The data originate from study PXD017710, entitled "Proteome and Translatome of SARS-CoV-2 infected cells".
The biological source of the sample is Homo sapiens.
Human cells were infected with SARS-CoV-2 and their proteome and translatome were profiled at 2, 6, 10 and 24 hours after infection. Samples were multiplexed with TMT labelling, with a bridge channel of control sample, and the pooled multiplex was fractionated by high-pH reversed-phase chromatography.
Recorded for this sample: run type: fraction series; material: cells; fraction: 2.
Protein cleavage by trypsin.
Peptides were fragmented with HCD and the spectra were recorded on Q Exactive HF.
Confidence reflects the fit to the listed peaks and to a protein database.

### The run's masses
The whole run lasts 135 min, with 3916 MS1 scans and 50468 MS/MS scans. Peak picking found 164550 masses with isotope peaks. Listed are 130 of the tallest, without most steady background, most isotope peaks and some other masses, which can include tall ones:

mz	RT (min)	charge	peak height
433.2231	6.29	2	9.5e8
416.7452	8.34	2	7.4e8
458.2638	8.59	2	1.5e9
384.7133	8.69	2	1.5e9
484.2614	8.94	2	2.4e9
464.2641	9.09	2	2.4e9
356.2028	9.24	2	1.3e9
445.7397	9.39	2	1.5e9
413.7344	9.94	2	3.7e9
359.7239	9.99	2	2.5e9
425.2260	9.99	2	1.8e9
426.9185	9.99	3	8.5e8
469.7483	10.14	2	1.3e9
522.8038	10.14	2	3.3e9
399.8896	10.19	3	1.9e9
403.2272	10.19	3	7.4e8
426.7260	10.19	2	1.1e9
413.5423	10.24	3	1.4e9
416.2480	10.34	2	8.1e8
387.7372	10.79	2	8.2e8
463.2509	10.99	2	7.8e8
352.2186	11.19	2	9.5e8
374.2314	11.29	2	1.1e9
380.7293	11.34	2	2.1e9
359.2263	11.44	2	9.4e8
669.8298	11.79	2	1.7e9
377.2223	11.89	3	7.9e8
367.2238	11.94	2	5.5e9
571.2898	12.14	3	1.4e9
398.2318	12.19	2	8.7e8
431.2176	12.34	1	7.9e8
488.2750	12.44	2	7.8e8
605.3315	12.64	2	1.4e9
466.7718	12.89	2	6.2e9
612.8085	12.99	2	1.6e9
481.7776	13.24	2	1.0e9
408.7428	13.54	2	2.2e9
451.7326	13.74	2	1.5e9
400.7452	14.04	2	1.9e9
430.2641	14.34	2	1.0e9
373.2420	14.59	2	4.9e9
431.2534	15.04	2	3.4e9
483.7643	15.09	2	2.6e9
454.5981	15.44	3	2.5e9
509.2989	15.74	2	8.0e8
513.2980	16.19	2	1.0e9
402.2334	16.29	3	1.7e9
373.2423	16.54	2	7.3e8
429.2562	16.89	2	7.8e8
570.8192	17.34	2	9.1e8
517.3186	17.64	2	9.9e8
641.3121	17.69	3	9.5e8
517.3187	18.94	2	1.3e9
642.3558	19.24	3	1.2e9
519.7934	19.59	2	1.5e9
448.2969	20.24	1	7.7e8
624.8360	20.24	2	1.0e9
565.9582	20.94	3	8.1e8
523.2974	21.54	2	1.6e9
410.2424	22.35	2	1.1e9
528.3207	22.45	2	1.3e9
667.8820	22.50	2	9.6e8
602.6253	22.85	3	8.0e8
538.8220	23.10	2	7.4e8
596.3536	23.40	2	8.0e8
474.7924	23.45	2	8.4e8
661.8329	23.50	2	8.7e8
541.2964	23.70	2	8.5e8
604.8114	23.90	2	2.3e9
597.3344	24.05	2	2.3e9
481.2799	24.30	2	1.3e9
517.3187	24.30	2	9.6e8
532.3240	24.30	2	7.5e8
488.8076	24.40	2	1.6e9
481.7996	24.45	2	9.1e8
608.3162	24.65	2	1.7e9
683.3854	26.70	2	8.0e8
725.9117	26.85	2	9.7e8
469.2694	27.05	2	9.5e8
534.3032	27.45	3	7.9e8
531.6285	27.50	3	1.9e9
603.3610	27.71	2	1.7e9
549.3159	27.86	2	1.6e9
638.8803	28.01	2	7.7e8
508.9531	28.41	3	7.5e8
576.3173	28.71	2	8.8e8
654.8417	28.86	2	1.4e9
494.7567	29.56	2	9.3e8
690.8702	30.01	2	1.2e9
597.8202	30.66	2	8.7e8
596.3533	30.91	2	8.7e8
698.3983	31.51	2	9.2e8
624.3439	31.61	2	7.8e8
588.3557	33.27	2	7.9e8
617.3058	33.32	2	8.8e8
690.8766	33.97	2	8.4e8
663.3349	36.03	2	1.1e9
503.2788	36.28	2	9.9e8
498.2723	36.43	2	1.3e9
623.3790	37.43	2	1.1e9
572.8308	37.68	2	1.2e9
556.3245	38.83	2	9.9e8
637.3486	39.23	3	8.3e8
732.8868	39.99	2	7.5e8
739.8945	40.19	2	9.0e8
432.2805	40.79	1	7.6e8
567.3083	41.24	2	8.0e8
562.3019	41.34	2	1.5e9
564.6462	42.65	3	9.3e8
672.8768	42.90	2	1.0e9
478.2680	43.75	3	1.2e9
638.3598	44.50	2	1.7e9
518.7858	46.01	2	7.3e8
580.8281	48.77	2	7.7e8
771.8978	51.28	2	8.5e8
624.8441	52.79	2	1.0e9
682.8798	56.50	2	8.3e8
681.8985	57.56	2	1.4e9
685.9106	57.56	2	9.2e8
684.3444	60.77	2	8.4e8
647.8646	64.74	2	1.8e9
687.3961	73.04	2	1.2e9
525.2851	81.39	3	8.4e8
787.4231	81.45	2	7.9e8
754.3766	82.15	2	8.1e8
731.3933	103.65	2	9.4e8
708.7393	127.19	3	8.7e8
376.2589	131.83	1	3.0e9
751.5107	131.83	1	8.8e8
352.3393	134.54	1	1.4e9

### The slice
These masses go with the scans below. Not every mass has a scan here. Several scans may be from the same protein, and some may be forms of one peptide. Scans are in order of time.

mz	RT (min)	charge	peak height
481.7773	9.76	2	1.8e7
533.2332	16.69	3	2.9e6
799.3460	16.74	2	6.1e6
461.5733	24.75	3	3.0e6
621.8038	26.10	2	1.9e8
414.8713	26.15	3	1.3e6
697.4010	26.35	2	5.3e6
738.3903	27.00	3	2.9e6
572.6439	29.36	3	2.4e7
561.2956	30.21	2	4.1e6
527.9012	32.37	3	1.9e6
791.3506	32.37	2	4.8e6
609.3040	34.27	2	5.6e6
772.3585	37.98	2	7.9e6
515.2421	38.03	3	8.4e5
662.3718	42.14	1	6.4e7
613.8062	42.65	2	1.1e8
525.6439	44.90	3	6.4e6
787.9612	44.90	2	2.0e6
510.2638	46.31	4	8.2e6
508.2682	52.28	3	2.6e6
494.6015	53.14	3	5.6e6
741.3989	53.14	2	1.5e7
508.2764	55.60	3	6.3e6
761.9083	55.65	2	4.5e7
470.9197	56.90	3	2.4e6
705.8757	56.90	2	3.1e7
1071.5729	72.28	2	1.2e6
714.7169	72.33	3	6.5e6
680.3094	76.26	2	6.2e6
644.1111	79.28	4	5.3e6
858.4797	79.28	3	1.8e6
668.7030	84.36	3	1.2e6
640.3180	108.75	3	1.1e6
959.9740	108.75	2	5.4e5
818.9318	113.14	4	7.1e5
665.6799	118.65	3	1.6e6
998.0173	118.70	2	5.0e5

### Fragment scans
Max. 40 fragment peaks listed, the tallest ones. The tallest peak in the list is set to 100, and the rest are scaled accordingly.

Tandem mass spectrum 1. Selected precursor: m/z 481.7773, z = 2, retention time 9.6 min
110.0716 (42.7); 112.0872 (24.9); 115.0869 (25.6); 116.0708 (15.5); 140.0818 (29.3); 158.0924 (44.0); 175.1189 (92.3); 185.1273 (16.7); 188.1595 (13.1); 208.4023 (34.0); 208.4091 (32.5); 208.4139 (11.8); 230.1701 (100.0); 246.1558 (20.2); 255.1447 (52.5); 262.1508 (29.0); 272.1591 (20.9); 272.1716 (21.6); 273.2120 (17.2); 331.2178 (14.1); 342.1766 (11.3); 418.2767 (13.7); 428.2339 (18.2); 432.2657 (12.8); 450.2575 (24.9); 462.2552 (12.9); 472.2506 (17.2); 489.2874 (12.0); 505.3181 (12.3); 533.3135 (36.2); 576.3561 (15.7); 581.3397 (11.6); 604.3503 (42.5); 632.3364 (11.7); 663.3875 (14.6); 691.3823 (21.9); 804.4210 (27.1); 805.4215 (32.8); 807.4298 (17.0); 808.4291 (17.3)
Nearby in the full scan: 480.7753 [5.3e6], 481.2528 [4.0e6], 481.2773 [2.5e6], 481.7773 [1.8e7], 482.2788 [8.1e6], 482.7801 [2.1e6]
Call: [TMT6plex]-TTTASPR
Match probability: 0.99
Labelled peaks: imm. R-NH3 (112.09) | y1-NH3 (158.09) | y1 (175.12) | tag ion (230.17) | y2-NH3 (255.14) | y2 (272.17) | b1 (331.22) | y3-NH3 (342.18) | b2 (432.27) | a3 (505.32) | b3 (533.31) | a4 (576.36) | b4 (604.35) | y6 (632.34) | a5 (663.39) | b5 (691.38)

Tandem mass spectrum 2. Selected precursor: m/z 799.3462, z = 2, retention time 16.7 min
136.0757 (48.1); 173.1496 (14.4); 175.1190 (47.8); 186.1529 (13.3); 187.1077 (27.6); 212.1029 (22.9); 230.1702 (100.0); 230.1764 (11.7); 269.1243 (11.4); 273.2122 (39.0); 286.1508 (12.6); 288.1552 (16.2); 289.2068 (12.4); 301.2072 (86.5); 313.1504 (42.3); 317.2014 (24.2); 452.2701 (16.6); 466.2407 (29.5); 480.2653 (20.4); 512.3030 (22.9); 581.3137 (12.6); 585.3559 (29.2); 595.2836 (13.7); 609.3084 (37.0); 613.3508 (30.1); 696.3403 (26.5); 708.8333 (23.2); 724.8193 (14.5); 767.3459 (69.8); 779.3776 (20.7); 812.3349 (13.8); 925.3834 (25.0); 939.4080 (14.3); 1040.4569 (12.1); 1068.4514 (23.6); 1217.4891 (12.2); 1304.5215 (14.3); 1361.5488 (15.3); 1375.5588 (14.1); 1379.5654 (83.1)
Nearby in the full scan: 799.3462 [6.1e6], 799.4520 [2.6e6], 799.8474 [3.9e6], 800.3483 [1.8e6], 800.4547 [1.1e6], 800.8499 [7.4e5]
Call: [TMT6plex]-SYESM[Oxidation]C[Carbamidomethyl]EYQR
Match probability: 0.99
Labelled peaks: imm. Y (136.08) | y1 (175.12) | tag ion (230.17) | y2-NH3 (286.15) | a1 (289.21) | b1 (317.20) | a2 (452.27) | y3 (466.24) | b2 (480.27) | a3 (581.31) | y4 (595.28) | b3 (609.31) | b4 (696.34) | p-CH4SO++ (767.35) | b5-CH4SO (779.38) | y7-CH4SO (925.38) | b6-CH4SO (939.41) | b7-CH4SO (1068.45) | y9-CH4SO (1217.49)

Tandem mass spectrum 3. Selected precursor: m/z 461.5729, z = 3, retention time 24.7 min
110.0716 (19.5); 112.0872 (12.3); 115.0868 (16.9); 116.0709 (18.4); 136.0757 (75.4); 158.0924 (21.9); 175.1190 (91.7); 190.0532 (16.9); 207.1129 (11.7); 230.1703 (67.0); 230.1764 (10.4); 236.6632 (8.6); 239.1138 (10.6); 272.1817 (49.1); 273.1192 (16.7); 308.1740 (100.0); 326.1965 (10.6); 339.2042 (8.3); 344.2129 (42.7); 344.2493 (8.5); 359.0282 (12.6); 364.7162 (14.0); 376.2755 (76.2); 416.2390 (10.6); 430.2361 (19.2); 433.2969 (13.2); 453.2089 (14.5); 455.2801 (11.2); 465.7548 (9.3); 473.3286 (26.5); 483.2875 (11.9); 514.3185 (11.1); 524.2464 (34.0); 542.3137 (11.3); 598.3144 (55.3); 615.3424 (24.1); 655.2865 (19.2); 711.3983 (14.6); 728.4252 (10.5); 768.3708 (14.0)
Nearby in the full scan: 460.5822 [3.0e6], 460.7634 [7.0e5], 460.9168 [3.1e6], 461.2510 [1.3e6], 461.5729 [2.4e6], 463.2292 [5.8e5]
Call: [TMT6plex]-RGGDLMAYDR
Match probability: 0.99
Labelled peaks: imm. R-NH3 (112.09) | imm. Y (136.08) | y1-NH3 (158.09) | y1 (175.12) | tag ion (230.17) | y2-NH3 (273.12) | b4++ (308.17) | b5++ (364.72) | b6++ (430.24) | y3 (453.21) | b7++ (465.75) | b3-NH3 (483.29) | y4 (524.25) | b4-NH3 (598.31) | b4 (615.34) | y5 (655.29) | b5-NH3 (711.40) | b5 (728.43) | y6 (768.37)

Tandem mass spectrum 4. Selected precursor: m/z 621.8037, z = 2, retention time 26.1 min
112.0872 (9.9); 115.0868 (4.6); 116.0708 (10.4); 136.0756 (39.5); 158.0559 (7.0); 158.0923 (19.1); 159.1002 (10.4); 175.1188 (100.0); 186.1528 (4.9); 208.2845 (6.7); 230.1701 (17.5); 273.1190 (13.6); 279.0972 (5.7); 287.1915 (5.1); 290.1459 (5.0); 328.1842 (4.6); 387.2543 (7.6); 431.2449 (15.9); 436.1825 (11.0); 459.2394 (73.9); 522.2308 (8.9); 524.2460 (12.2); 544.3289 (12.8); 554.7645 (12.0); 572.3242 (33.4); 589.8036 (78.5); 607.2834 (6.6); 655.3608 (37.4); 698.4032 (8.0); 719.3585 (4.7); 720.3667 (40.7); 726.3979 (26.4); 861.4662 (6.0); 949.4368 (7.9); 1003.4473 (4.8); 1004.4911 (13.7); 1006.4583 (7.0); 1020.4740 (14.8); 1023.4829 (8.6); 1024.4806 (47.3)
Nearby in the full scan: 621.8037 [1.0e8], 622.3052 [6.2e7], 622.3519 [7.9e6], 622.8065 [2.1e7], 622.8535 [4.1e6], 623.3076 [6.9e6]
Call: [TMT6plex]-GGDLM[Oxidation]AYDR
Match probability: 0.99
Labelled peaks: imm. R-NH3 (112.09) | imm. Y (136.08) | y1-NH3 (158.09) | y1 (175.12) | tag ion (230.17) | y2-NH3 (273.12) | internal-YD (279.10) | b1 (287.19) | y2 (290.15) | a3 (431.24) | y3-NH3 (436.18) | b3 (459.24) | y4 (524.25) | a4 (544.33) | b4 (572.32) | p-CH4SO++ (589.80) | y5-CH4SO (607.28) | b5-CH4SO (655.36) | b5 (719.36) | y6-CH4SO (720.37) | b6-CH4SO (726.40) | b8-CH4SO (1004.49)

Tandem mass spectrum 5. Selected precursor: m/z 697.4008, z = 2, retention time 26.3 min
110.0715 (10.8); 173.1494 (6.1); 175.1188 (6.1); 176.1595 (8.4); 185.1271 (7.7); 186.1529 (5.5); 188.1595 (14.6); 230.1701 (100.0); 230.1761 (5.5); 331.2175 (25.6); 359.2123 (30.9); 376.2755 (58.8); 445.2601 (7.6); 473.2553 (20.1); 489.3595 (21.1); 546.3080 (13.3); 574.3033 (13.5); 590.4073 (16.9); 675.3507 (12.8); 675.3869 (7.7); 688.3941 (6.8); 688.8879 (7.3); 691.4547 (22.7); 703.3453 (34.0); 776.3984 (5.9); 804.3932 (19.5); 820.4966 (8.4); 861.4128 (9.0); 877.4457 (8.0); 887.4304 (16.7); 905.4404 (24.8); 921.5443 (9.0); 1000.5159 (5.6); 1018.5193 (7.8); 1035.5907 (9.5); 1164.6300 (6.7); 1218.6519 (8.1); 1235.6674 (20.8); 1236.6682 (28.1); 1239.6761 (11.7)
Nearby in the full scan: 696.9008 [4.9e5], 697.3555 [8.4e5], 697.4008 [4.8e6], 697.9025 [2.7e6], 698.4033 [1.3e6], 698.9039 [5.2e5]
Call: [TMT6plex]-ENTQ[Deamidated]TTIK[TMT6plex]
Match probability: 0.99
Labelled peaks: tag ion (230.17) | a1 (331.22) | b1 (359.21) | y1 (376.28) | a2 (445.26) | b2 (473.26) | y2 (489.36) | a3 (546.31) | b3 (574.30) | y3 (590.41) | a4 (675.35) | p-H2O++ (688.39) | p-NH3++ (688.89) | y4 (691.45) | b4 (703.35) | a5 (776.40) | b5 (804.39) | y5 (820.50) | a6 (877.45) | b6-H2O (887.43) | b6 (905.44) | y6 (921.54) | b7-H2O (1000.52) | b7 (1018.52) | y7 (1035.59)

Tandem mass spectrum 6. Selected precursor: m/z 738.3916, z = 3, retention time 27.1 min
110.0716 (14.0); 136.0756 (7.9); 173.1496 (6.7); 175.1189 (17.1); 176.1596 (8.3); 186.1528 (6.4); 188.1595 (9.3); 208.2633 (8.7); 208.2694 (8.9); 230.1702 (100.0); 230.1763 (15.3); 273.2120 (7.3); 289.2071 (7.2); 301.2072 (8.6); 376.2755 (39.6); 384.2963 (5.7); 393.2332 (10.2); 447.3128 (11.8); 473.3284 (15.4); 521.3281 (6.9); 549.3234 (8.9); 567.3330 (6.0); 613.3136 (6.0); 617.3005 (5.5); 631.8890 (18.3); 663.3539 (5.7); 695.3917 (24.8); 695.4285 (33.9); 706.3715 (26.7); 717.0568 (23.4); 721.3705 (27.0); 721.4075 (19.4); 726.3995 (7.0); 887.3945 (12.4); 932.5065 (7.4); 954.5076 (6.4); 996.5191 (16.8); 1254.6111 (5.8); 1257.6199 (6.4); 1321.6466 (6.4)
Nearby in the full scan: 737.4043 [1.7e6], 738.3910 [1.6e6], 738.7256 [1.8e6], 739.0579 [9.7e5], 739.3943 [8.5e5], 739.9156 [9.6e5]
Call: [TMT6plex]-SM[Oxidation]ENEDK[TMT6plex]EETVAK[TMT6plex]
Match probability: 0.90
Labelled peaks: tag ion (230.17) | a1 (289.21) | y1 (376.28) | y2 (447.31) | y7++ (631.89) | p-CH4SO+++ (717.06) | b6-CH4SO (887.39)

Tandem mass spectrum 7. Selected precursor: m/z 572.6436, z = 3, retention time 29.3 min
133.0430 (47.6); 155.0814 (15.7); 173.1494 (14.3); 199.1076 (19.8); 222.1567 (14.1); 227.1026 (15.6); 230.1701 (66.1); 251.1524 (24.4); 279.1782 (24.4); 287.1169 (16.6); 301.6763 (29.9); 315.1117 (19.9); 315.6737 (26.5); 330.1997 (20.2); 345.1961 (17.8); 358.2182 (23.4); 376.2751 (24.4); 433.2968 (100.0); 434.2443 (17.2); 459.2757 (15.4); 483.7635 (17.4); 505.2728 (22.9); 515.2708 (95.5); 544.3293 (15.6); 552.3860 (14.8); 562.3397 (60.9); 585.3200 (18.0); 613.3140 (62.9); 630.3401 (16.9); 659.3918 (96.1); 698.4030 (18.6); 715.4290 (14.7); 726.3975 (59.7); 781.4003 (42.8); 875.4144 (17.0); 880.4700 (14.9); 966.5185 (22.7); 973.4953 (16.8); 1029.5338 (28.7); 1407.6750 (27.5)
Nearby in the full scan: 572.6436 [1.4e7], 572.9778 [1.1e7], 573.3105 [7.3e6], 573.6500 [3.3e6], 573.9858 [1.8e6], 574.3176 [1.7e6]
Call: [TMT6plex]-DRELPGC[Carbamidomethyl]PEGK[TMT6plex]
Match probability: 0.99
Labelled peaks: imm. C(cam) (133.04) | internal-PG (155.08) | internal-PE-CO (199.11) | internal-PE (227.10) | tag ion (230.17) | b2++ (251.15) | internal-PGC[Carbamidomethyl] (315.11) | b3++ (315.67) | y4++ (330.20) | b1 (345.20) | y1 (376.28) | y2 (433.30) | y3-H2O (544.33) | y3 (562.34) | b3-NH3 (613.31) | b3 (630.34) | y4 (659.39) | b4-NH3 (726.40) | b6-NH3 (880.47) | y7 (973.50)

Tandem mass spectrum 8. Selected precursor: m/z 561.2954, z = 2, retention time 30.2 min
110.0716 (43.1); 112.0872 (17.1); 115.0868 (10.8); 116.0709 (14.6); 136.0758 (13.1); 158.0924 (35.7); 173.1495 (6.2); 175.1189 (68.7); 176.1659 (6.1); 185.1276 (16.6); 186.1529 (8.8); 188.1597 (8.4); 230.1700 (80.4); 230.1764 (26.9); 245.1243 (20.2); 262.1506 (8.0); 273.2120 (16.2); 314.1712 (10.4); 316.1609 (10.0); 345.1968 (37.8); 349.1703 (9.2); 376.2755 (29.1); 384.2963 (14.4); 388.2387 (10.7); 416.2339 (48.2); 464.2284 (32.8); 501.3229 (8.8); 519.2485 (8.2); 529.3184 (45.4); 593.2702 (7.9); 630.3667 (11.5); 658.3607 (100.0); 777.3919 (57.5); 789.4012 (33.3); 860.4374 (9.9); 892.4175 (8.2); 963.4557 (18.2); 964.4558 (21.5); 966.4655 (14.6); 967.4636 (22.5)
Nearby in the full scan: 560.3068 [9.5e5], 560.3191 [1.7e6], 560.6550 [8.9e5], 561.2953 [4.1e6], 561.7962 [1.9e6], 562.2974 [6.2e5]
Call: [TMT6plex]-DAIEMASR
Match probability: 0.99
Labelled peaks: imm. R-NH3 (112.09) | y1-NH3 (158.09) | y1 (175.12) | internal-AI (185.13) | tag ion (230.17) | y2-NH3 (245.12) | y2 (262.15) | internal-AIE (314.17) | y3-NH3 (316.16) | b1 (345.20) | a2 (388.24) | b2 (416.23) | y4 (464.23) | a3 (501.32) | b3 (529.32) | y5 (593.27) | a4 (630.37) | b4 (658.36) | y7 (777.39) | b5 (789.40) | b6 (860.44)

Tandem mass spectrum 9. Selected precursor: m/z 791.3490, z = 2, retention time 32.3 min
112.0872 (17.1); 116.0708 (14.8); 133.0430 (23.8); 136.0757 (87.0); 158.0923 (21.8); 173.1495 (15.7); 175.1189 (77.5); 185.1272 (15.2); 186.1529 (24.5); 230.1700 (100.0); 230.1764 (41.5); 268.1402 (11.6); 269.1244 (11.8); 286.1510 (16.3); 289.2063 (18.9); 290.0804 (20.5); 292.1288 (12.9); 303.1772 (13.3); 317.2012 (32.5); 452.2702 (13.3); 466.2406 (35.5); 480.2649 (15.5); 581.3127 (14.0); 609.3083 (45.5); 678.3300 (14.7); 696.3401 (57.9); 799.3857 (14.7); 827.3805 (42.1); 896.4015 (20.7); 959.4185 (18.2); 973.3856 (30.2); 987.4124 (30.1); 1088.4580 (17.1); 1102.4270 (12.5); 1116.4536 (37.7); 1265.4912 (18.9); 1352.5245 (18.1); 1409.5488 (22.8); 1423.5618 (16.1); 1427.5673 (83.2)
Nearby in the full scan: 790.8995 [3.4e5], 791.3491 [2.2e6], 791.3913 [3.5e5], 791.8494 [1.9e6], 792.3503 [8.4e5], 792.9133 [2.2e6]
Compared with scan 2, the neutral mass is about 15.99 Da lighter. Shared peaks include scan 2's b1, b2, b3, b4, y1 and y3.
Call: [TMT6plex]-SYESMC[Carbamidomethyl]EYQR
Match probability: 0.99
Labelled peaks: imm. R-NH3 (112.09) | imm. C(cam) (133.04) | imm. Y (136.08) | y1-NH3 (158.09) | y1 (175.12) | tag ion (230.17) | y2-NH3 (286.15) | a1 (289.21) | internal-C[Carbamidomethyl]E (290.08) | internal-YQ (292.13) | y2 (303.18) | b1 (317.20) | a2 (452.27) | y3 (466.24) | b2 (480.26) | a3 (581.31) | b3 (609.31) | b4-H2O (678.33) | b4 (696.34) | a5 (799.39) | b5 (827.38) | a6 (959.42) | y7 (973.39) | b6 (987.41) | a7 (1088.46) | y8 (1102.43) | b7 (1116.45) | y9 (1265.49)

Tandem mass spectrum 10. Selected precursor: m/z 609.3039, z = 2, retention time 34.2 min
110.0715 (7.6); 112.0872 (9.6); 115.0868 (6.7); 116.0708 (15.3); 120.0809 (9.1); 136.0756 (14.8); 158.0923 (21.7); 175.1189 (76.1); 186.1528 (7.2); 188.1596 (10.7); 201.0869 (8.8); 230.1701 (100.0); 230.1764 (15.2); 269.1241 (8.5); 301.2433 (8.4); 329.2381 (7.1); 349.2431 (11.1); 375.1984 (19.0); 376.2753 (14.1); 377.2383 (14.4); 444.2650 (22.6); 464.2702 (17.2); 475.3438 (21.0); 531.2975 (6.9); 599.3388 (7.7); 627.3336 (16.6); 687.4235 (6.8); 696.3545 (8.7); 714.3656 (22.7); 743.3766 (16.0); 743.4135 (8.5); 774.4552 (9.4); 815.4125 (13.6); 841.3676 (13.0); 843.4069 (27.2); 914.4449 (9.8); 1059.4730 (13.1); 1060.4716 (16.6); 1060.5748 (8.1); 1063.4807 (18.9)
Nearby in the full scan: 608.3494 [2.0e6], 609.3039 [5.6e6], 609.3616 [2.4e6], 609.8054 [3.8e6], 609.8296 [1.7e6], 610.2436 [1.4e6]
Call: [TMT6plex]-FSYSEAER
Match probability: 0.99
Labelled peaks: imm. R-NH3 (112.09) | imm. F (120.08) | imm. Y (136.08) | y1-NH3 (158.09) | y1 (175.12) | internal-EA (201.09) | tag ion (230.17) | a1 (349.24) | y3 (375.20) | b1 (377.24) | b2 (464.27) | a3 (599.34) | b3 (627.33) | b4-H2O (696.35) | b4 (714.37) | a5 (815.41) | y7 (841.37) | b5 (843.41) | b6 (914.44)

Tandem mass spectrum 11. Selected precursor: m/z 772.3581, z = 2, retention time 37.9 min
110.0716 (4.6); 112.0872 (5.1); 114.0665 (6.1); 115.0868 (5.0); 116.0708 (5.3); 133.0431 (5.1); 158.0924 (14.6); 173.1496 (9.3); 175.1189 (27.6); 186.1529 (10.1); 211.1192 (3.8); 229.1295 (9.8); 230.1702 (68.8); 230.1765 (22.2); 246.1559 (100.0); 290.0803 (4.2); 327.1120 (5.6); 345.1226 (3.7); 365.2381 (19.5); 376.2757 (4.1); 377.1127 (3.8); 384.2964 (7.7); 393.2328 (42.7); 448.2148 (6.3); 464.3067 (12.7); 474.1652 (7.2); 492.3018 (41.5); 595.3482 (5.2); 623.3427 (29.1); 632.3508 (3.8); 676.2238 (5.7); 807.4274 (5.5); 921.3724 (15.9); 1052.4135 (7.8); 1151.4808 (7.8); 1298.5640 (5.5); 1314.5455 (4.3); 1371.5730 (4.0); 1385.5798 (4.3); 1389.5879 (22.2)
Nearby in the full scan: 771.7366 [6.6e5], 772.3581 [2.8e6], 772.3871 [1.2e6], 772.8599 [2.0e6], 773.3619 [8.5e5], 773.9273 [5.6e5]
Call: [TMT6plex]-YVMPSC[Carbamidomethyl]ESDAR
Match probability: 0.99
Labelled peaks: imm. R-NH3 (112.09) | imm. C(cam) (133.04) | y1-NH3 (158.09) | y1 (175.12) | y2-NH3 (229.13) | tag ion (230.17) | y2 (246.16) | internal-C[Carbamidomethyl]E (290.08) | internal-PSC[Carbamidomethyl]-H2O (327.11) | internal-PSC[Carbamidomethyl] (345.12) | a1 (365.24) | internal-SC[Carbamidomethyl]E (377.11) | b1 (393.23) | y4 (448.21) | a2 (464.31) | internal-PSC[Carbamidomethyl]E (474.17) | b2 (492.30) | a3 (595.35) | b3 (623.34) | internal-PSC[Carbamidomethyl]ESD (676.22) | b5 (807.43) | y8 (921.37) | y9 (1052.41) | y10 (1151.48) | b9 (1298.56)

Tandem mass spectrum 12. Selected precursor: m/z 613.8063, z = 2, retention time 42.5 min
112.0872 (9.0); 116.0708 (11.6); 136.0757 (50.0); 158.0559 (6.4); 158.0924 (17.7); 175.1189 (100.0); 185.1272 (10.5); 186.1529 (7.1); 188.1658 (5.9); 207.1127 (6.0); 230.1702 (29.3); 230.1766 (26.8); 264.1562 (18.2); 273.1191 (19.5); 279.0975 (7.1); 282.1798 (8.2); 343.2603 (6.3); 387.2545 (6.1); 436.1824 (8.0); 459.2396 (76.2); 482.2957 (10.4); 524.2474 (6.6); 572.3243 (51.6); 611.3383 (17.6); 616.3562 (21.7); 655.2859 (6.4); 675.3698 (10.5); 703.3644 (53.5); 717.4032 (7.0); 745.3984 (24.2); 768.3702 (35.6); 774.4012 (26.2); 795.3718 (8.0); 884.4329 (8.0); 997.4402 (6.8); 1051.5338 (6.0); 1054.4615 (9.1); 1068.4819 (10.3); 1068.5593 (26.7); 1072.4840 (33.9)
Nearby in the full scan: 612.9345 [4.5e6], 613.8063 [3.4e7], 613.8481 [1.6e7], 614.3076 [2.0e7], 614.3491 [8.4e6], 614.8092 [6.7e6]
Against scan 4, the neutral mass is about 15.99 Da lighter. Shared peaks include scan 4's b3, b4, y1 and y4. Shifted by that mass: scan 4's b5 to 703.36.
Call: [TMT6plex]-GGDLMAYDR
Match probability: 0.99
Labelled peaks: imm. R-NH3 (112.09) | imm. Y (136.08) | y1-NH3 (158.09) | y1 (175.12) | tag ion (230.17) | y2-NH3 (273.12) | internal-YD (279.10) | y3-NH3 (436.18) | b3 (459.24) | y4 (524.25) | b4 (572.32) | y5 (655.29) | a5 (675.37) | b5 (703.36) | y6 (768.37) | b6 (774.40)

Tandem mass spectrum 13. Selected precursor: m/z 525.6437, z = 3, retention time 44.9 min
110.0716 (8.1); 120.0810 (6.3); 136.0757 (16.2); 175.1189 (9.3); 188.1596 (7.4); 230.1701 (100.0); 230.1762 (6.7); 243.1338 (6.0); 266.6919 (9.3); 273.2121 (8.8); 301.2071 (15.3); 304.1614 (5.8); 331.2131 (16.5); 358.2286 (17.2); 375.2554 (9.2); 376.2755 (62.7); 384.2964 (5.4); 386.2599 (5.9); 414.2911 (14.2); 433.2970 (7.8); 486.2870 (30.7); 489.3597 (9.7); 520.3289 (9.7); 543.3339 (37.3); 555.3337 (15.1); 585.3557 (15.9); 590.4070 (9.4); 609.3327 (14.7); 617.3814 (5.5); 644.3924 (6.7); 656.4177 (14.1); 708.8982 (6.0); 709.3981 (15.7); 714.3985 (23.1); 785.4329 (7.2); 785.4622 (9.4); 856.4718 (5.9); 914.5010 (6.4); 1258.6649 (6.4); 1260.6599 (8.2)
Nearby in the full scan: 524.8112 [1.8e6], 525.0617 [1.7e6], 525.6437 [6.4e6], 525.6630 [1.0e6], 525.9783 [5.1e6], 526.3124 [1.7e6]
Call: [TMT6plex]-QQVEAAETIK[TMT6plex]
Match probability: 0.99
Labelled peaks: tag ion (230.17) | b1 (358.23) | y1 (376.28) | b2 (486.29) | y2 (489.36) | b3 (585.36) | y3 (590.41) | b4 (714.40) | b5 (785.43) | b6 (856.47)

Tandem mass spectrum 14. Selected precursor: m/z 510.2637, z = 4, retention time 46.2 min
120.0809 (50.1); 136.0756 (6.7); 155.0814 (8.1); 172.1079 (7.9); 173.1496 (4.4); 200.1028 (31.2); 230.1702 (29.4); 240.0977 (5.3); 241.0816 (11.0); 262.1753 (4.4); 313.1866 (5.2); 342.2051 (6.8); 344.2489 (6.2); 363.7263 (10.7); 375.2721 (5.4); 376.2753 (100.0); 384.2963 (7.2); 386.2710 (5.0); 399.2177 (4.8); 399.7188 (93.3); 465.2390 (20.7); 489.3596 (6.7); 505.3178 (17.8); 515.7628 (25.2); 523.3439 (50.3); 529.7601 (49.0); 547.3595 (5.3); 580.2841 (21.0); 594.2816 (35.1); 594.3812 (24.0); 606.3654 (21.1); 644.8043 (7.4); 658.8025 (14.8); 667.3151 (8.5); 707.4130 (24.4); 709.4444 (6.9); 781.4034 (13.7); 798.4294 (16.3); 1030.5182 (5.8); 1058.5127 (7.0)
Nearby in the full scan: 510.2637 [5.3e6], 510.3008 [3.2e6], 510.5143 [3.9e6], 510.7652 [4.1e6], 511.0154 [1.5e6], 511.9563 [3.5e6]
Call: [TMT6plex]-RPAEDMEEEQAFK[TMT6plex]
Match probability: 0.99
Labelled peaks: imm. F (120.08) | internal-QA-CO (172.11) | internal-QA (200.10) | tag ion (230.17) | y2++ (262.18) | b4++ (342.21) | y1 (376.28) | b1 (386.27) | b5++ (399.72) | b6++ (465.24) | y2 (523.34) | b7++ (529.76) | b8++ (594.28) | y3 (594.38) | b9++ (658.80) | b5-NH3 (781.40) | b5 (798.43) | a7 (1030.52) | b7 (1058.51)

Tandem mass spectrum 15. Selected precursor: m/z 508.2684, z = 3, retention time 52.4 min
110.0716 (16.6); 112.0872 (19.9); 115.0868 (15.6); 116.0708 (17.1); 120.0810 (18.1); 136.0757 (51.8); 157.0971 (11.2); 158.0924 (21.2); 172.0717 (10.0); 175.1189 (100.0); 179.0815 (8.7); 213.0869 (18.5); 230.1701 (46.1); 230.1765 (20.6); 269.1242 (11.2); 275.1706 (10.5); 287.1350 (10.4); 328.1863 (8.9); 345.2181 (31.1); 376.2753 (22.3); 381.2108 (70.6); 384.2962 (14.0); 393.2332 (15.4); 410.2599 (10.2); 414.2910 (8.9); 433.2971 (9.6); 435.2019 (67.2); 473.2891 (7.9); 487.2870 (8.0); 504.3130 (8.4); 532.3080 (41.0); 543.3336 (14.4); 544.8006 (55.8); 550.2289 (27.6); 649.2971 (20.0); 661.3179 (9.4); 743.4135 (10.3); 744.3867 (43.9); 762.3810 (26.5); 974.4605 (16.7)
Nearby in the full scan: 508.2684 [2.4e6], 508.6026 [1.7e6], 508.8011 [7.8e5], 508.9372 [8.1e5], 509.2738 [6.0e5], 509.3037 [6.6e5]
Call: [TMT6plex]-YRPDLVDMER
Match probability: 0.99
Labelled peaks: imm. R-NH3 (112.09) | imm. Y (136.08) | y1-NH3 (158.09) | y1 (175.12) | internal-PD (213.09) | tag ion (230.17) | b2++ (275.17) | y2-NH3 (287.14) | internal-DLV (328.19) | b4++ (381.21) | b1 (393.23) | y3 (435.20) | b6++ (487.29) | b2-NH3 (532.31) | b7++ (544.80) | y4 (550.23) | y5 (649.30) | b4-NH3 (744.39) | y6 (762.38) | y8 (974.46)

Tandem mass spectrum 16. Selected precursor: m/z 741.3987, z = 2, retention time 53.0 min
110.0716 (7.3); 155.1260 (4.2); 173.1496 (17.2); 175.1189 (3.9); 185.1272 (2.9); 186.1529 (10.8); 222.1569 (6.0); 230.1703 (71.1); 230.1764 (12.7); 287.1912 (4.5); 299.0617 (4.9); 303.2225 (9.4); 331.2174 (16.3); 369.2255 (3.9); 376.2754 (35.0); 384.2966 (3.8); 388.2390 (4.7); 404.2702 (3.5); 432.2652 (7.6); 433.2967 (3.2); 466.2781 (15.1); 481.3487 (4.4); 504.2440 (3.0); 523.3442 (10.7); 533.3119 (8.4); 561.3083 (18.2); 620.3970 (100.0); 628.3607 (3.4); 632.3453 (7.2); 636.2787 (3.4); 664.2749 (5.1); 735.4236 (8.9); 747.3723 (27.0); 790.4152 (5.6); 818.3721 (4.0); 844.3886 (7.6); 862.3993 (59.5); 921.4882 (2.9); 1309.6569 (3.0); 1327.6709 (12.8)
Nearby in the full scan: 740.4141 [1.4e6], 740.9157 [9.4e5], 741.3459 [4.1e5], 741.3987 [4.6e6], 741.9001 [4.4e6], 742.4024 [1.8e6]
Call: [TMT6plex]-TTEADDPFK[TMT6plex]
Match probability: 0.99
Labelled peaks: tag ion (230.17) | a1 (303.22) | b1 (331.22) | y1 (376.28) | a2 (404.27) | b2 (432.27) | y2 (523.34) | a3 (533.31) | b3 (561.31) | y3 (620.40) | b4 (632.35) | y4 (735.42) | b5 (747.37) | b6-H2O (844.39) | b6 (862.40) | y6 (921.49)

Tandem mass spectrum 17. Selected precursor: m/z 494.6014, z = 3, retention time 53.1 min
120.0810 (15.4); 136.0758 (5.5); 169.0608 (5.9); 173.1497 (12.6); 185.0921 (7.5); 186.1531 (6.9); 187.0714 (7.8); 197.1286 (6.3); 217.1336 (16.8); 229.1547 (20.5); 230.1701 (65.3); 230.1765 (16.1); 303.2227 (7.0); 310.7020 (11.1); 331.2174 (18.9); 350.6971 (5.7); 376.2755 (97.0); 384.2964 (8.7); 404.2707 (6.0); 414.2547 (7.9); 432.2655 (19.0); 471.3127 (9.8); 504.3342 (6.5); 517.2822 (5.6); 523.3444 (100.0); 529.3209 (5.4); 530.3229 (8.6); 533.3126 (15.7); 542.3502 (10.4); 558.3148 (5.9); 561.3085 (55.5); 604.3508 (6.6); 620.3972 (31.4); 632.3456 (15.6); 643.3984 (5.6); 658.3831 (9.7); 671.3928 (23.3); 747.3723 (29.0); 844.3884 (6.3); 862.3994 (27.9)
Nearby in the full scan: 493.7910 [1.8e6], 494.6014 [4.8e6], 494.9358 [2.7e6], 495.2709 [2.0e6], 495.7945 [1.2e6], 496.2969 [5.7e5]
The same neutral mass as scan 16, at another charge and at about the same time. The peaks in common include scan 16's b2, b3, b4, b5, b6, y1, y2 and y3.
Call: [TMT6plex]-TTEADDPFK[TMT6plex]
Match probability: 0.99
Labelled peaks: imm. F (120.08) | internal-AD (187.07) | tag ion (230.17) | a1 (303.22) | y3++ (310.70) | b1 (331.22) | y1 (376.28) | a2 (404.27) | b2-H2O (414.25) | b2 (432.27) | y2 (523.34) | a3 (533.31) | b3 (561.31) | a4 (604.35) | y3 (620.40) | b4 (632.35) | b5 (747.37) | b6-H2O (844.39) | b6 (862.40)

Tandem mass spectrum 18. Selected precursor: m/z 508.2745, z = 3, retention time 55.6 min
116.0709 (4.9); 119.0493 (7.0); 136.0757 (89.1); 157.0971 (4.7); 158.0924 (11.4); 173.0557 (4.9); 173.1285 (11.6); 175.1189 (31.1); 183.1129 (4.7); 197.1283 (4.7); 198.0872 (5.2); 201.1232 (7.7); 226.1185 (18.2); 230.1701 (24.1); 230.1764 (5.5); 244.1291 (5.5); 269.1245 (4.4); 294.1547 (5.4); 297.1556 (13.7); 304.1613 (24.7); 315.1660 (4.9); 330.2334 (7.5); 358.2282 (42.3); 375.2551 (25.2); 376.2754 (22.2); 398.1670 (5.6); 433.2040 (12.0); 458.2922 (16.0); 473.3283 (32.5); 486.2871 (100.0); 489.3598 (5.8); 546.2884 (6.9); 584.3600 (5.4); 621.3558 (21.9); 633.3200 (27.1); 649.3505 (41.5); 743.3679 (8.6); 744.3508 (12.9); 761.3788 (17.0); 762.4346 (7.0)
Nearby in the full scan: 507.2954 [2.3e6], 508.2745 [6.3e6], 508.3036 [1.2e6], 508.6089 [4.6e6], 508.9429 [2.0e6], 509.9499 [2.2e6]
Call: [TMT6plex]-QQYLQSIEER
Match probability: 0.99
Labelled peaks: imm. Y (136.08) | y1-NH3 (158.09) | internal-SI-CO (173.13) | y1 (175.12) | internal-SI-H2O (183.11) | internal-SI (201.12) | tag ion (230.17) | y2 (304.16) | a1 (330.23) | b1 (358.23) | y3 (433.20) | a2 (458.29) | b2 (486.29) | y4 (546.29) | a3 (621.36) | y5 (633.32) | b3 (649.35) | y6-H2O (743.37) | y6-NH3 (744.35) | y6 (761.38) | b4 (762.43)

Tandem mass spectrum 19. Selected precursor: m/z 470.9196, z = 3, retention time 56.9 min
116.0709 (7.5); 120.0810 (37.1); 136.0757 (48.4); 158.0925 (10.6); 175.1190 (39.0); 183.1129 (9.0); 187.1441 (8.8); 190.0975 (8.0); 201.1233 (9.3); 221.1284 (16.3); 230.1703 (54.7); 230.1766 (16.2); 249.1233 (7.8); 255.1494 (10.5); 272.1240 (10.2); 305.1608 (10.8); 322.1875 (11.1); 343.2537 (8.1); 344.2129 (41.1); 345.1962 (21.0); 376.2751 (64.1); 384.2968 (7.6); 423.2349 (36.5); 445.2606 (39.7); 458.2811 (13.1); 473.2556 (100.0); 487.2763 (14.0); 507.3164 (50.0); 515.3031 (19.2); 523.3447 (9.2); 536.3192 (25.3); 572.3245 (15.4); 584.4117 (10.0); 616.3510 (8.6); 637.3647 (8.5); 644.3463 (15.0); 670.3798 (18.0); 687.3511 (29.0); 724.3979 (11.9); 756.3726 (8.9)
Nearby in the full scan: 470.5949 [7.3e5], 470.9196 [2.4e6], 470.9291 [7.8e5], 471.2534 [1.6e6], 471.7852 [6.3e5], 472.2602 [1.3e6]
Call: [TMT6plex]-NEVDSTLTFR
Match probability: 0.99
Labelled peaks: imm. F (120.08) | y1-NH3 (158.09) | y1 (175.12) | internal-TF-CO (221.13) | tag ion (230.17) | internal-TF (249.12) | y2-NH3 (305.16) | y2 (322.19) | b1 (344.21) | y3 (423.23) | a2 (445.26) | b2 (473.26) | y4 (536.32) | b3 (572.32) | y5 (637.36) | b4 (687.35) | y6 (724.40) | b5-H2O (756.37)

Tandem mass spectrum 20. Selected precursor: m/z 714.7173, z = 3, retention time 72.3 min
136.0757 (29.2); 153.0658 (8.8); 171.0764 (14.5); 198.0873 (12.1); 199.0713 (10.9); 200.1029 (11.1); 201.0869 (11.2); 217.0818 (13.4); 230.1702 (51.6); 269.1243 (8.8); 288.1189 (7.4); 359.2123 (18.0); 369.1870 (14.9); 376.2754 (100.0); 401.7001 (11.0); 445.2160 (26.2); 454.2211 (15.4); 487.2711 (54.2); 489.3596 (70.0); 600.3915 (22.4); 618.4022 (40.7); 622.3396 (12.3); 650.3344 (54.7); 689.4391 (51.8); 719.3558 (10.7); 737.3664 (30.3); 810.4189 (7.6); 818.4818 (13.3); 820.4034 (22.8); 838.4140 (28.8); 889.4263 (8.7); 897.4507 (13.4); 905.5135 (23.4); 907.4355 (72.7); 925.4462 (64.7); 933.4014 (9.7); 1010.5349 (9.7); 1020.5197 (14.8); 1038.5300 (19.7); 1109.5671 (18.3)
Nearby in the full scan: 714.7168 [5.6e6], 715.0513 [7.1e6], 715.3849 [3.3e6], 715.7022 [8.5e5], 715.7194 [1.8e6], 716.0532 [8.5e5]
Call: [TMT6plex]-EQYSTSLAQSEAELK[TMT6plex]
Match probability: 0.99
Labelled peaks: imm. Y (136.08) | internal-SE-H2O (199.07) | internal-AQ (200.10) | internal-EA (201.09) | internal-SE (217.08) | tag ion (230.17) | internal-SEA (288.12) | b1 (359.21) | y1 (376.28) | b2 (487.27) | y2 (489.36) | y3-H2O (600.39) | y3 (618.40) | a3 (622.34) | b3 (650.33) | y4 (689.44) | b4-H2O (719.36) | b4 (737.37) | a5 (810.42) | y5 (818.48) | b5-H2O (820.40) | b5 (838.41) | a6 (897.45) | y6 (905.51) | b6-H2O (907.44) | b6 (925.45) | a7 (1010.53) | b7-H2O (1020.52) | b7 (1038.53) | b8 (1109.57)

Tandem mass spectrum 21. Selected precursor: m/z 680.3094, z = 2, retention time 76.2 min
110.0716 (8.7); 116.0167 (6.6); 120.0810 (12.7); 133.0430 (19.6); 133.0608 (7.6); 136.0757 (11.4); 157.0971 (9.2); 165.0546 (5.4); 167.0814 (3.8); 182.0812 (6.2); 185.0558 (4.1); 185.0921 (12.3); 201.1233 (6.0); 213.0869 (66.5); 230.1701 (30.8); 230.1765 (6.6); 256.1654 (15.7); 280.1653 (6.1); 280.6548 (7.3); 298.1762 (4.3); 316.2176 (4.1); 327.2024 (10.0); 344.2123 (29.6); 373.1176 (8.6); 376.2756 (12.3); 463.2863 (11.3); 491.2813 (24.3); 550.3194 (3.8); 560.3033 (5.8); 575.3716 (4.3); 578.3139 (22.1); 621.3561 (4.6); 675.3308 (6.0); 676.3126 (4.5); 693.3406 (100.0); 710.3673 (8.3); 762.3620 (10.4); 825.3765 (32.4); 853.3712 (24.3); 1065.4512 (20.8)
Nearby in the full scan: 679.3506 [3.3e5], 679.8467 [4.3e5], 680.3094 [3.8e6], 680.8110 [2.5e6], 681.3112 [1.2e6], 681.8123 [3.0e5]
Call: [TMT6plex]-NFSDC[Carbamidomethyl]PDIY
Match probability: 0.99
Labelled peaks: imm. F (120.08) | imm. C(cam) (133.04) | imm. Y (136.08) | y1 (182.08) | internal-PD-CO (185.09) | internal-PD (213.09) | tag ion (230.17) | a1 (316.22) | b1 (344.21) | internal-DC[Carbamidomethyl]P (373.12) | a2 (463.29) | b2 (491.28) | a3 (550.32) | b3-H2O (560.30) | b3 (578.31) | b4-H2O (675.33) | b4-NH3 (676.31) | b4 (693.34) | a5 (825.38) | b5 (853.37) | b7 (1065.45)

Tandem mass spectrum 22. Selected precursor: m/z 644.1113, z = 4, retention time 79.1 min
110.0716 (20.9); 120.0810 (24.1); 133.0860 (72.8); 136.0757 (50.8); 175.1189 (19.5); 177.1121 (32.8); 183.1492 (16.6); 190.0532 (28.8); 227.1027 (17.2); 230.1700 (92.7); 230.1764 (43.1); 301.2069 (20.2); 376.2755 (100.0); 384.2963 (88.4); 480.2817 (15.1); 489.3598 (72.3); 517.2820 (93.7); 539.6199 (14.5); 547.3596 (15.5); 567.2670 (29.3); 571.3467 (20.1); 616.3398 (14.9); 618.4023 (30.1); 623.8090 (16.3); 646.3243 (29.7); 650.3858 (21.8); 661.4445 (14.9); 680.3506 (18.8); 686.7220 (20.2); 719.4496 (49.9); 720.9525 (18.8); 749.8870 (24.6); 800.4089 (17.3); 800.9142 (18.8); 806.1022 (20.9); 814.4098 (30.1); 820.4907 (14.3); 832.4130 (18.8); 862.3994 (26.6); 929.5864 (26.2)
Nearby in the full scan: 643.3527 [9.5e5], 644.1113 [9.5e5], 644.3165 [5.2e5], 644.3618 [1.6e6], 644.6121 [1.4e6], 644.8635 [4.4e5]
Call: [TMT6plex]-ATDETDRDIIREPLTELK[TMT6plex]
Match probability: 0.99
Labelled peaks: internal-EP (227.10) | tag ion (230.17) | b1 (301.21) | y1 (376.28) | y2 (489.36) | b3 (517.28) | b8++ (567.27) | y12+++ (571.35) | y3 (618.40) | b9++ (623.81) | b4 (646.32) | b10++ (680.35) | y4 (719.45) | y10++ (720.95) | b11-NH3++ (749.89) | b12-NH3++ (814.41) | b6 (862.40) | y6 (929.59)

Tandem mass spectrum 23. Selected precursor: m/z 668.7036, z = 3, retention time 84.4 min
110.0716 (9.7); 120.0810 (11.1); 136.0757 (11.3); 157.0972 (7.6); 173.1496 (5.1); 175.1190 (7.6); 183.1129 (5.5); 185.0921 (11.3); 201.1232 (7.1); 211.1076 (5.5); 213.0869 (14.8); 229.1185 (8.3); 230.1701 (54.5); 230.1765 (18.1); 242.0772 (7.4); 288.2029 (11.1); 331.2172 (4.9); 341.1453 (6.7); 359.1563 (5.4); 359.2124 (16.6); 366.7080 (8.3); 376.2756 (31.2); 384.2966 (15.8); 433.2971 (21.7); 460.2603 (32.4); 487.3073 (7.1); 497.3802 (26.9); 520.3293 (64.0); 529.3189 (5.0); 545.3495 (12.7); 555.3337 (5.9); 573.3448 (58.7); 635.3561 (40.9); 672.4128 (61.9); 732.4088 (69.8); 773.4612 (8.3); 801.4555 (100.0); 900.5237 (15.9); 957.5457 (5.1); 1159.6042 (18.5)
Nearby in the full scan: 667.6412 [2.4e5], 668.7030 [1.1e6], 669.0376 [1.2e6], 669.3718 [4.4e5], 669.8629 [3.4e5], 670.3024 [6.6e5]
Call: [TMT6plex]-ETIVEVGSDLPDSGK[TMT6plex]
Match probability: 0.99
Labelled peaks: internal-VG (157.10) | internal-PD-CO (185.09) | internal-VE-CO (201.12) | internal-VE-H2O (211.11) | internal-PD (213.09) | internal-VE (229.12) | tag ion (230.17) | a1 (331.22) | internal-VGSD (359.16) | b1 (359.21) | y5++ (366.71) | y1 (376.28) | y2 (433.30) | b2 (460.26) | y3 (520.33) | a3 (545.35) | b3-H2O (555.33) | b3 (573.34) | y4 (635.36) | b4 (672.41) | y5 (732.41) | a5 (773.46) | b5 (801.46) | b6 (900.52) | b7 (957.55) | b9 (1159.60)

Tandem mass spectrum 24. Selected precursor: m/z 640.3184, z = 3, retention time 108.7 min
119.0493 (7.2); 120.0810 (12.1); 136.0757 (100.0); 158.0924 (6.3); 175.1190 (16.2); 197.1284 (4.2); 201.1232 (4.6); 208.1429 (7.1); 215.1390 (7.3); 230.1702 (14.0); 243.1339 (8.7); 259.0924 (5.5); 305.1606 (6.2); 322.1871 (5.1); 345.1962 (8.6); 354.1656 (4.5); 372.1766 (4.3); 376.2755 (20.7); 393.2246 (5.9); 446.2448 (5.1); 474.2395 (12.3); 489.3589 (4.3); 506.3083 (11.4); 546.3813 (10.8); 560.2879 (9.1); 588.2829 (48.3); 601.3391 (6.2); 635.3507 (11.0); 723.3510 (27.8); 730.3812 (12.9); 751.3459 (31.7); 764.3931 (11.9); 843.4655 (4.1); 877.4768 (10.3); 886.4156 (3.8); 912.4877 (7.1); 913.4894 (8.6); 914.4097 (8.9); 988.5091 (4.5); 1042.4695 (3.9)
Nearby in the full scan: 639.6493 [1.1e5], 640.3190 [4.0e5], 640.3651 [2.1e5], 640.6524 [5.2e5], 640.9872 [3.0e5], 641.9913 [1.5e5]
Call: [TMT6plex]-DENYYQLEELAFR
Match probability: 0.99
Labelled peaks: imm. F (120.08) | imm. Y (136.08) | y1-NH3 (158.09) | y1 (175.12) | internal-LE-CO (215.14) | tag ion (230.17) | internal-LE (243.13) | internal-EE (259.09) | y2-NH3 (305.16) | y2 (322.19) | b1 (345.20) | internal-LEE-H2O (354.17) | internal-LEE (372.18) | y3 (393.22) | a2 (446.24) | b2 (474.24) | y4 (506.31) | a3 (560.29) | b3 (588.28) | y5 (635.35) | y11++ (723.35) | b4 (751.35) | y6 (764.39) | y7 (877.48) | a5 (886.42) | b5 (914.41) | y8-NH3 (988.51) | b6 (1042.47)

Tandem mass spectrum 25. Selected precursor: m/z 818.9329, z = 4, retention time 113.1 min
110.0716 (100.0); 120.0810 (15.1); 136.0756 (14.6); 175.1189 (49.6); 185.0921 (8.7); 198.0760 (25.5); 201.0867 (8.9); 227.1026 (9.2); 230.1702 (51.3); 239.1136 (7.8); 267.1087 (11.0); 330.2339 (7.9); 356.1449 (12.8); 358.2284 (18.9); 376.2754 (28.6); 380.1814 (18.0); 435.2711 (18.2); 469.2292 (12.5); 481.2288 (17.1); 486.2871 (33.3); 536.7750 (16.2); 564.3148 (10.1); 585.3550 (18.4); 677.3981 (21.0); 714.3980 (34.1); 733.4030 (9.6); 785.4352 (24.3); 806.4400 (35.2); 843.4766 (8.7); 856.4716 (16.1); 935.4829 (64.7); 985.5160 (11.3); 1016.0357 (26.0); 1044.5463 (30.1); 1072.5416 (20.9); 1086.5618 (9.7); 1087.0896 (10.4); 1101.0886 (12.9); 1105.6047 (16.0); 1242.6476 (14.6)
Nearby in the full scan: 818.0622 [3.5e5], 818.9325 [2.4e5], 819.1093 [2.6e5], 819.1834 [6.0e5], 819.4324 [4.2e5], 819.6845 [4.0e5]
Relative to scan 13, this peptide measures about 1697.79 Da heavier. Recurring here: that scan's b1, b2, b3, b4, b5 and b6.
Call: [TMT6plex]-QQVEAAETIK[TMT6plex]EETDGLHEELEFIR
Match probability: 0.99
Labelled peaks: imm. H (110.07) | imm. F (120.08) | y1 (175.12) | internal-EA (201.09) | tag ion (230.17) | internal-HE-CO (239.11) | internal-HE (267.11) | a1 (330.23) | b1 (358.23) | y3 (435.27) | b2 (486.29) | y8++ (536.78) | y4 (564.31) | b3 (585.36) | y5 (677.40) | b4 (714.40) | b5 (785.44) | y6 (806.44) | b11++ (843.48) | b6 (856.47) | y7 (935.48) | b7 (985.52) | b14++ (1016.04) | b15++ (1044.55) | y8 (1072.54) | b8 (1086.56) | b16++ (1101.09) | y10 (1242.65)

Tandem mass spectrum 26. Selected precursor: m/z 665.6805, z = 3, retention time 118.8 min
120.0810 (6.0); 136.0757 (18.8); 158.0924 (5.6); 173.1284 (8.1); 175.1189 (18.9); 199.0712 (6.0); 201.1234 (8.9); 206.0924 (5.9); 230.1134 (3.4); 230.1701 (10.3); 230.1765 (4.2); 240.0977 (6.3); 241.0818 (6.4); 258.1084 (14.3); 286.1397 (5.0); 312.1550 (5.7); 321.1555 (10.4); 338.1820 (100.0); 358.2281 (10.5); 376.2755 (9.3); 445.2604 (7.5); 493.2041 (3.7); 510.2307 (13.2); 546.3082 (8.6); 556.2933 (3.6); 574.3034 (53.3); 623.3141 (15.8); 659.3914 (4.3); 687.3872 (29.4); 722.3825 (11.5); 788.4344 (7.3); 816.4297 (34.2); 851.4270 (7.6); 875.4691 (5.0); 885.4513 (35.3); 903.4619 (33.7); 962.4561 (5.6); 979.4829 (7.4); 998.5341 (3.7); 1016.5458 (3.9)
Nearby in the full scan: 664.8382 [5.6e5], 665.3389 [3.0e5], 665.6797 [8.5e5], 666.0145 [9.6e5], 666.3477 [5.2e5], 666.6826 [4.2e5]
Call: [TMT6plex]-QSELESIQEVLGDYR
Match probability: 0.99
Labelled peaks: imm. Y (136.08) | y1-NH3 (158.09) | internal-SI-CO (173.13) | y1 (175.12) | internal-SI (201.12) | internal-QE-CO (230.11) | tag ion (230.17) | internal-QE-H2O (240.10) | internal-QE (258.11) | internal-LGD (286.14) | y2-NH3 (321.16) | y2 (338.18) | b1 (358.23) | b2 (445.26) | y4-NH3 (493.20) | y4 (510.23) | a3 (546.31) | b3-H2O (556.29) | b3 (574.30) | y5 (623.31) | a4 (659.39) | b4 (687.39) | y6 (722.38) | a5 (788.43) | b5 (816.43) | y7 (851.43) | a6 (875.47) | b6-H2O (885.45) | b6 (903.46) | y8-NH3 (962.46) | y8 (979.48) | b7-H2O (998.53) | b7 (1016.55)

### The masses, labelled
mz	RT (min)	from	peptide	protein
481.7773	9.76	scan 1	[TMT6plex]-TTTASPR	MACF1
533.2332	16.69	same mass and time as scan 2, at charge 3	[TMT6plex]-SYESM[Oxidation]C[Carbamidomethyl]EYQR	SMOC1
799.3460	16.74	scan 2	[TMT6plex]-SYESM[Oxidation]C[Carbamidomethyl]EYQR	SMOC1
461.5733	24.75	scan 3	[TMT6plex]-RGGDLMAYDR	HNRNPK
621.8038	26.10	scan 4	[TMT6plex]-GGDLM[Oxidation]AYDR	HNRNPK
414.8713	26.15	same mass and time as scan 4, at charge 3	[TMT6plex]-GGDLM[Oxidation]AYDR	HNRNPK
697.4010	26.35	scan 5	[TMT6plex]-ENTQ[Deamidated]TTIK[TMT6plex]	HNRNPK
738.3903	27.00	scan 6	[TMT6plex]-SM[Oxidation]ENEDK[TMT6plex]EETVAK[TMT6plex]	MACF1
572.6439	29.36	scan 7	[TMT6plex]-DRELPGC[Carbamidomethyl]PEGK[TMT6plex]	SMOC1
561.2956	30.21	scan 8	[TMT6plex]-DAIEMASR	MACF1
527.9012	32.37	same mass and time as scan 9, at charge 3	[TMT6plex]-SYESMC[Carbamidomethyl]EYQR	SMOC1
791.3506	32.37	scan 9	[TMT6plex]-SYESMC[Carbamidomethyl]EYQR	SMOC1
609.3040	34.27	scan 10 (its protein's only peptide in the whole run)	[TMT6plex]-FSYSEAER	SLC27A3 (rests on one peptide)
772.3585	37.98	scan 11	[TMT6plex]-YVMPSC[Carbamidomethyl]ESDAR	SMOC1
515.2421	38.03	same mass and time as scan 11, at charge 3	[TMT6plex]-YVMPSC[Carbamidomethyl]ESDAR	SMOC1
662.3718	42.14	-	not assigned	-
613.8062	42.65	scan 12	[TMT6plex]-GGDLMAYDR	HNRNPK
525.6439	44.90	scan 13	[TMT6plex]-QQVEAAETIK[TMT6plex]	MACF1
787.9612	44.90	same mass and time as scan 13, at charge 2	[TMT6plex]-QQVEAAETIK[TMT6plex]	MACF1
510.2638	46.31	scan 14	[TMT6plex]-RPAEDMEEEQAFK[TMT6plex]	HNRNPK
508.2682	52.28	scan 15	[TMT6plex]-YRPDLVDMER	MACF1
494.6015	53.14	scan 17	[TMT6plex]-TTEADDPFK[TMT6plex]	SMOC1
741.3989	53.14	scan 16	[TMT6plex]-TTEADDPFK[TMT6plex]	SMOC1
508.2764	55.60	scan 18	[TMT6plex]-QQYLQSIEER	SDHB
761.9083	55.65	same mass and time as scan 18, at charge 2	[TMT6plex]-QQYLQSIEER	SDHB
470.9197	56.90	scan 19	[TMT6plex]-NEVDSTLTFR	SDHB
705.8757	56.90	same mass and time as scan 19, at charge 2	[TMT6plex]-NEVDSTLTFR	SDHB
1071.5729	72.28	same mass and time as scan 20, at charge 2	[TMT6plex]-EQYSTSLAQSEAELK[TMT6plex]	MACF1
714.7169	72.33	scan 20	[TMT6plex]-EQYSTSLAQSEAELK[TMT6plex]	MACF1
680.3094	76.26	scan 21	[TMT6plex]-NFSDC[Carbamidomethyl]PDIY	OSBPL2
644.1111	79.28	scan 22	[TMT6plex]-ATDETDRDIIREPLTELK[TMT6plex]	MACF1
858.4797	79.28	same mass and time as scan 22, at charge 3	[TMT6plex]-ATDETDRDIIREPLTELK[TMT6plex]	MACF1
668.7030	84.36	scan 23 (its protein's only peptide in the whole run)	[TMT6plex]-ETIVEVGSDLPDSGK[TMT6plex]	SETD2 (rests on one peptide)
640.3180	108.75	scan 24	[TMT6plex]-DENYYQLEELAFR	MACF1
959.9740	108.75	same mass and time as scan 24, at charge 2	[TMT6plex]-DENYYQLEELAFR	MACF1
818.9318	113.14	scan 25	[TMT6plex]-QQVEAAETIK[TMT6plex]EETDGLHEELEFIR	MACF1
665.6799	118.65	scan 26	[TMT6plex]-QSELESIQEVLGDYR	MACF1
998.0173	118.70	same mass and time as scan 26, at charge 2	[TMT6plex]-QSELESIQEVLGDYR	MACF1

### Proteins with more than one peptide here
- Scans 1, 6, 8, 13, 15, 20, 22, 24, 25 and 26: 10 peptides of Microtubule-actin cross-linking factor 1, isoforms 1/2/3/4/5 (MACF1, Q9UPN3). These scans cover residues 236-245, 496-508, 928-935, 1035-1047, 1267-1281, 3861-3875, 6042-6065, 6184-6201 and 7376-7382 of its 7388 residues.
- Scans 2, 7, 9, 11, 16 and 17: 4 peptides of SPARC-related modular calcium-binding protein 1 (SMOC1, Q9H4F8). These scans cover residues 62-71, 287-297 and 300-319 of its 434 residues.
- Scans 3, 4, 5, 12 and 14: 4 peptides of Heterogeneous nuclear ribonucleoprotein K (HNRNPK, P61978). These scans cover residues 22-34, 172-179 and 316-325 of its 463 residues.
- Scans 18 and 19: 2 peptides of Succinate dehydrogenase [ubiquinone] iron-sulfur subunit, mitochondrial (SDHB, P21912). These scans cover residues 81-90 and 168-177 of its 280 residues.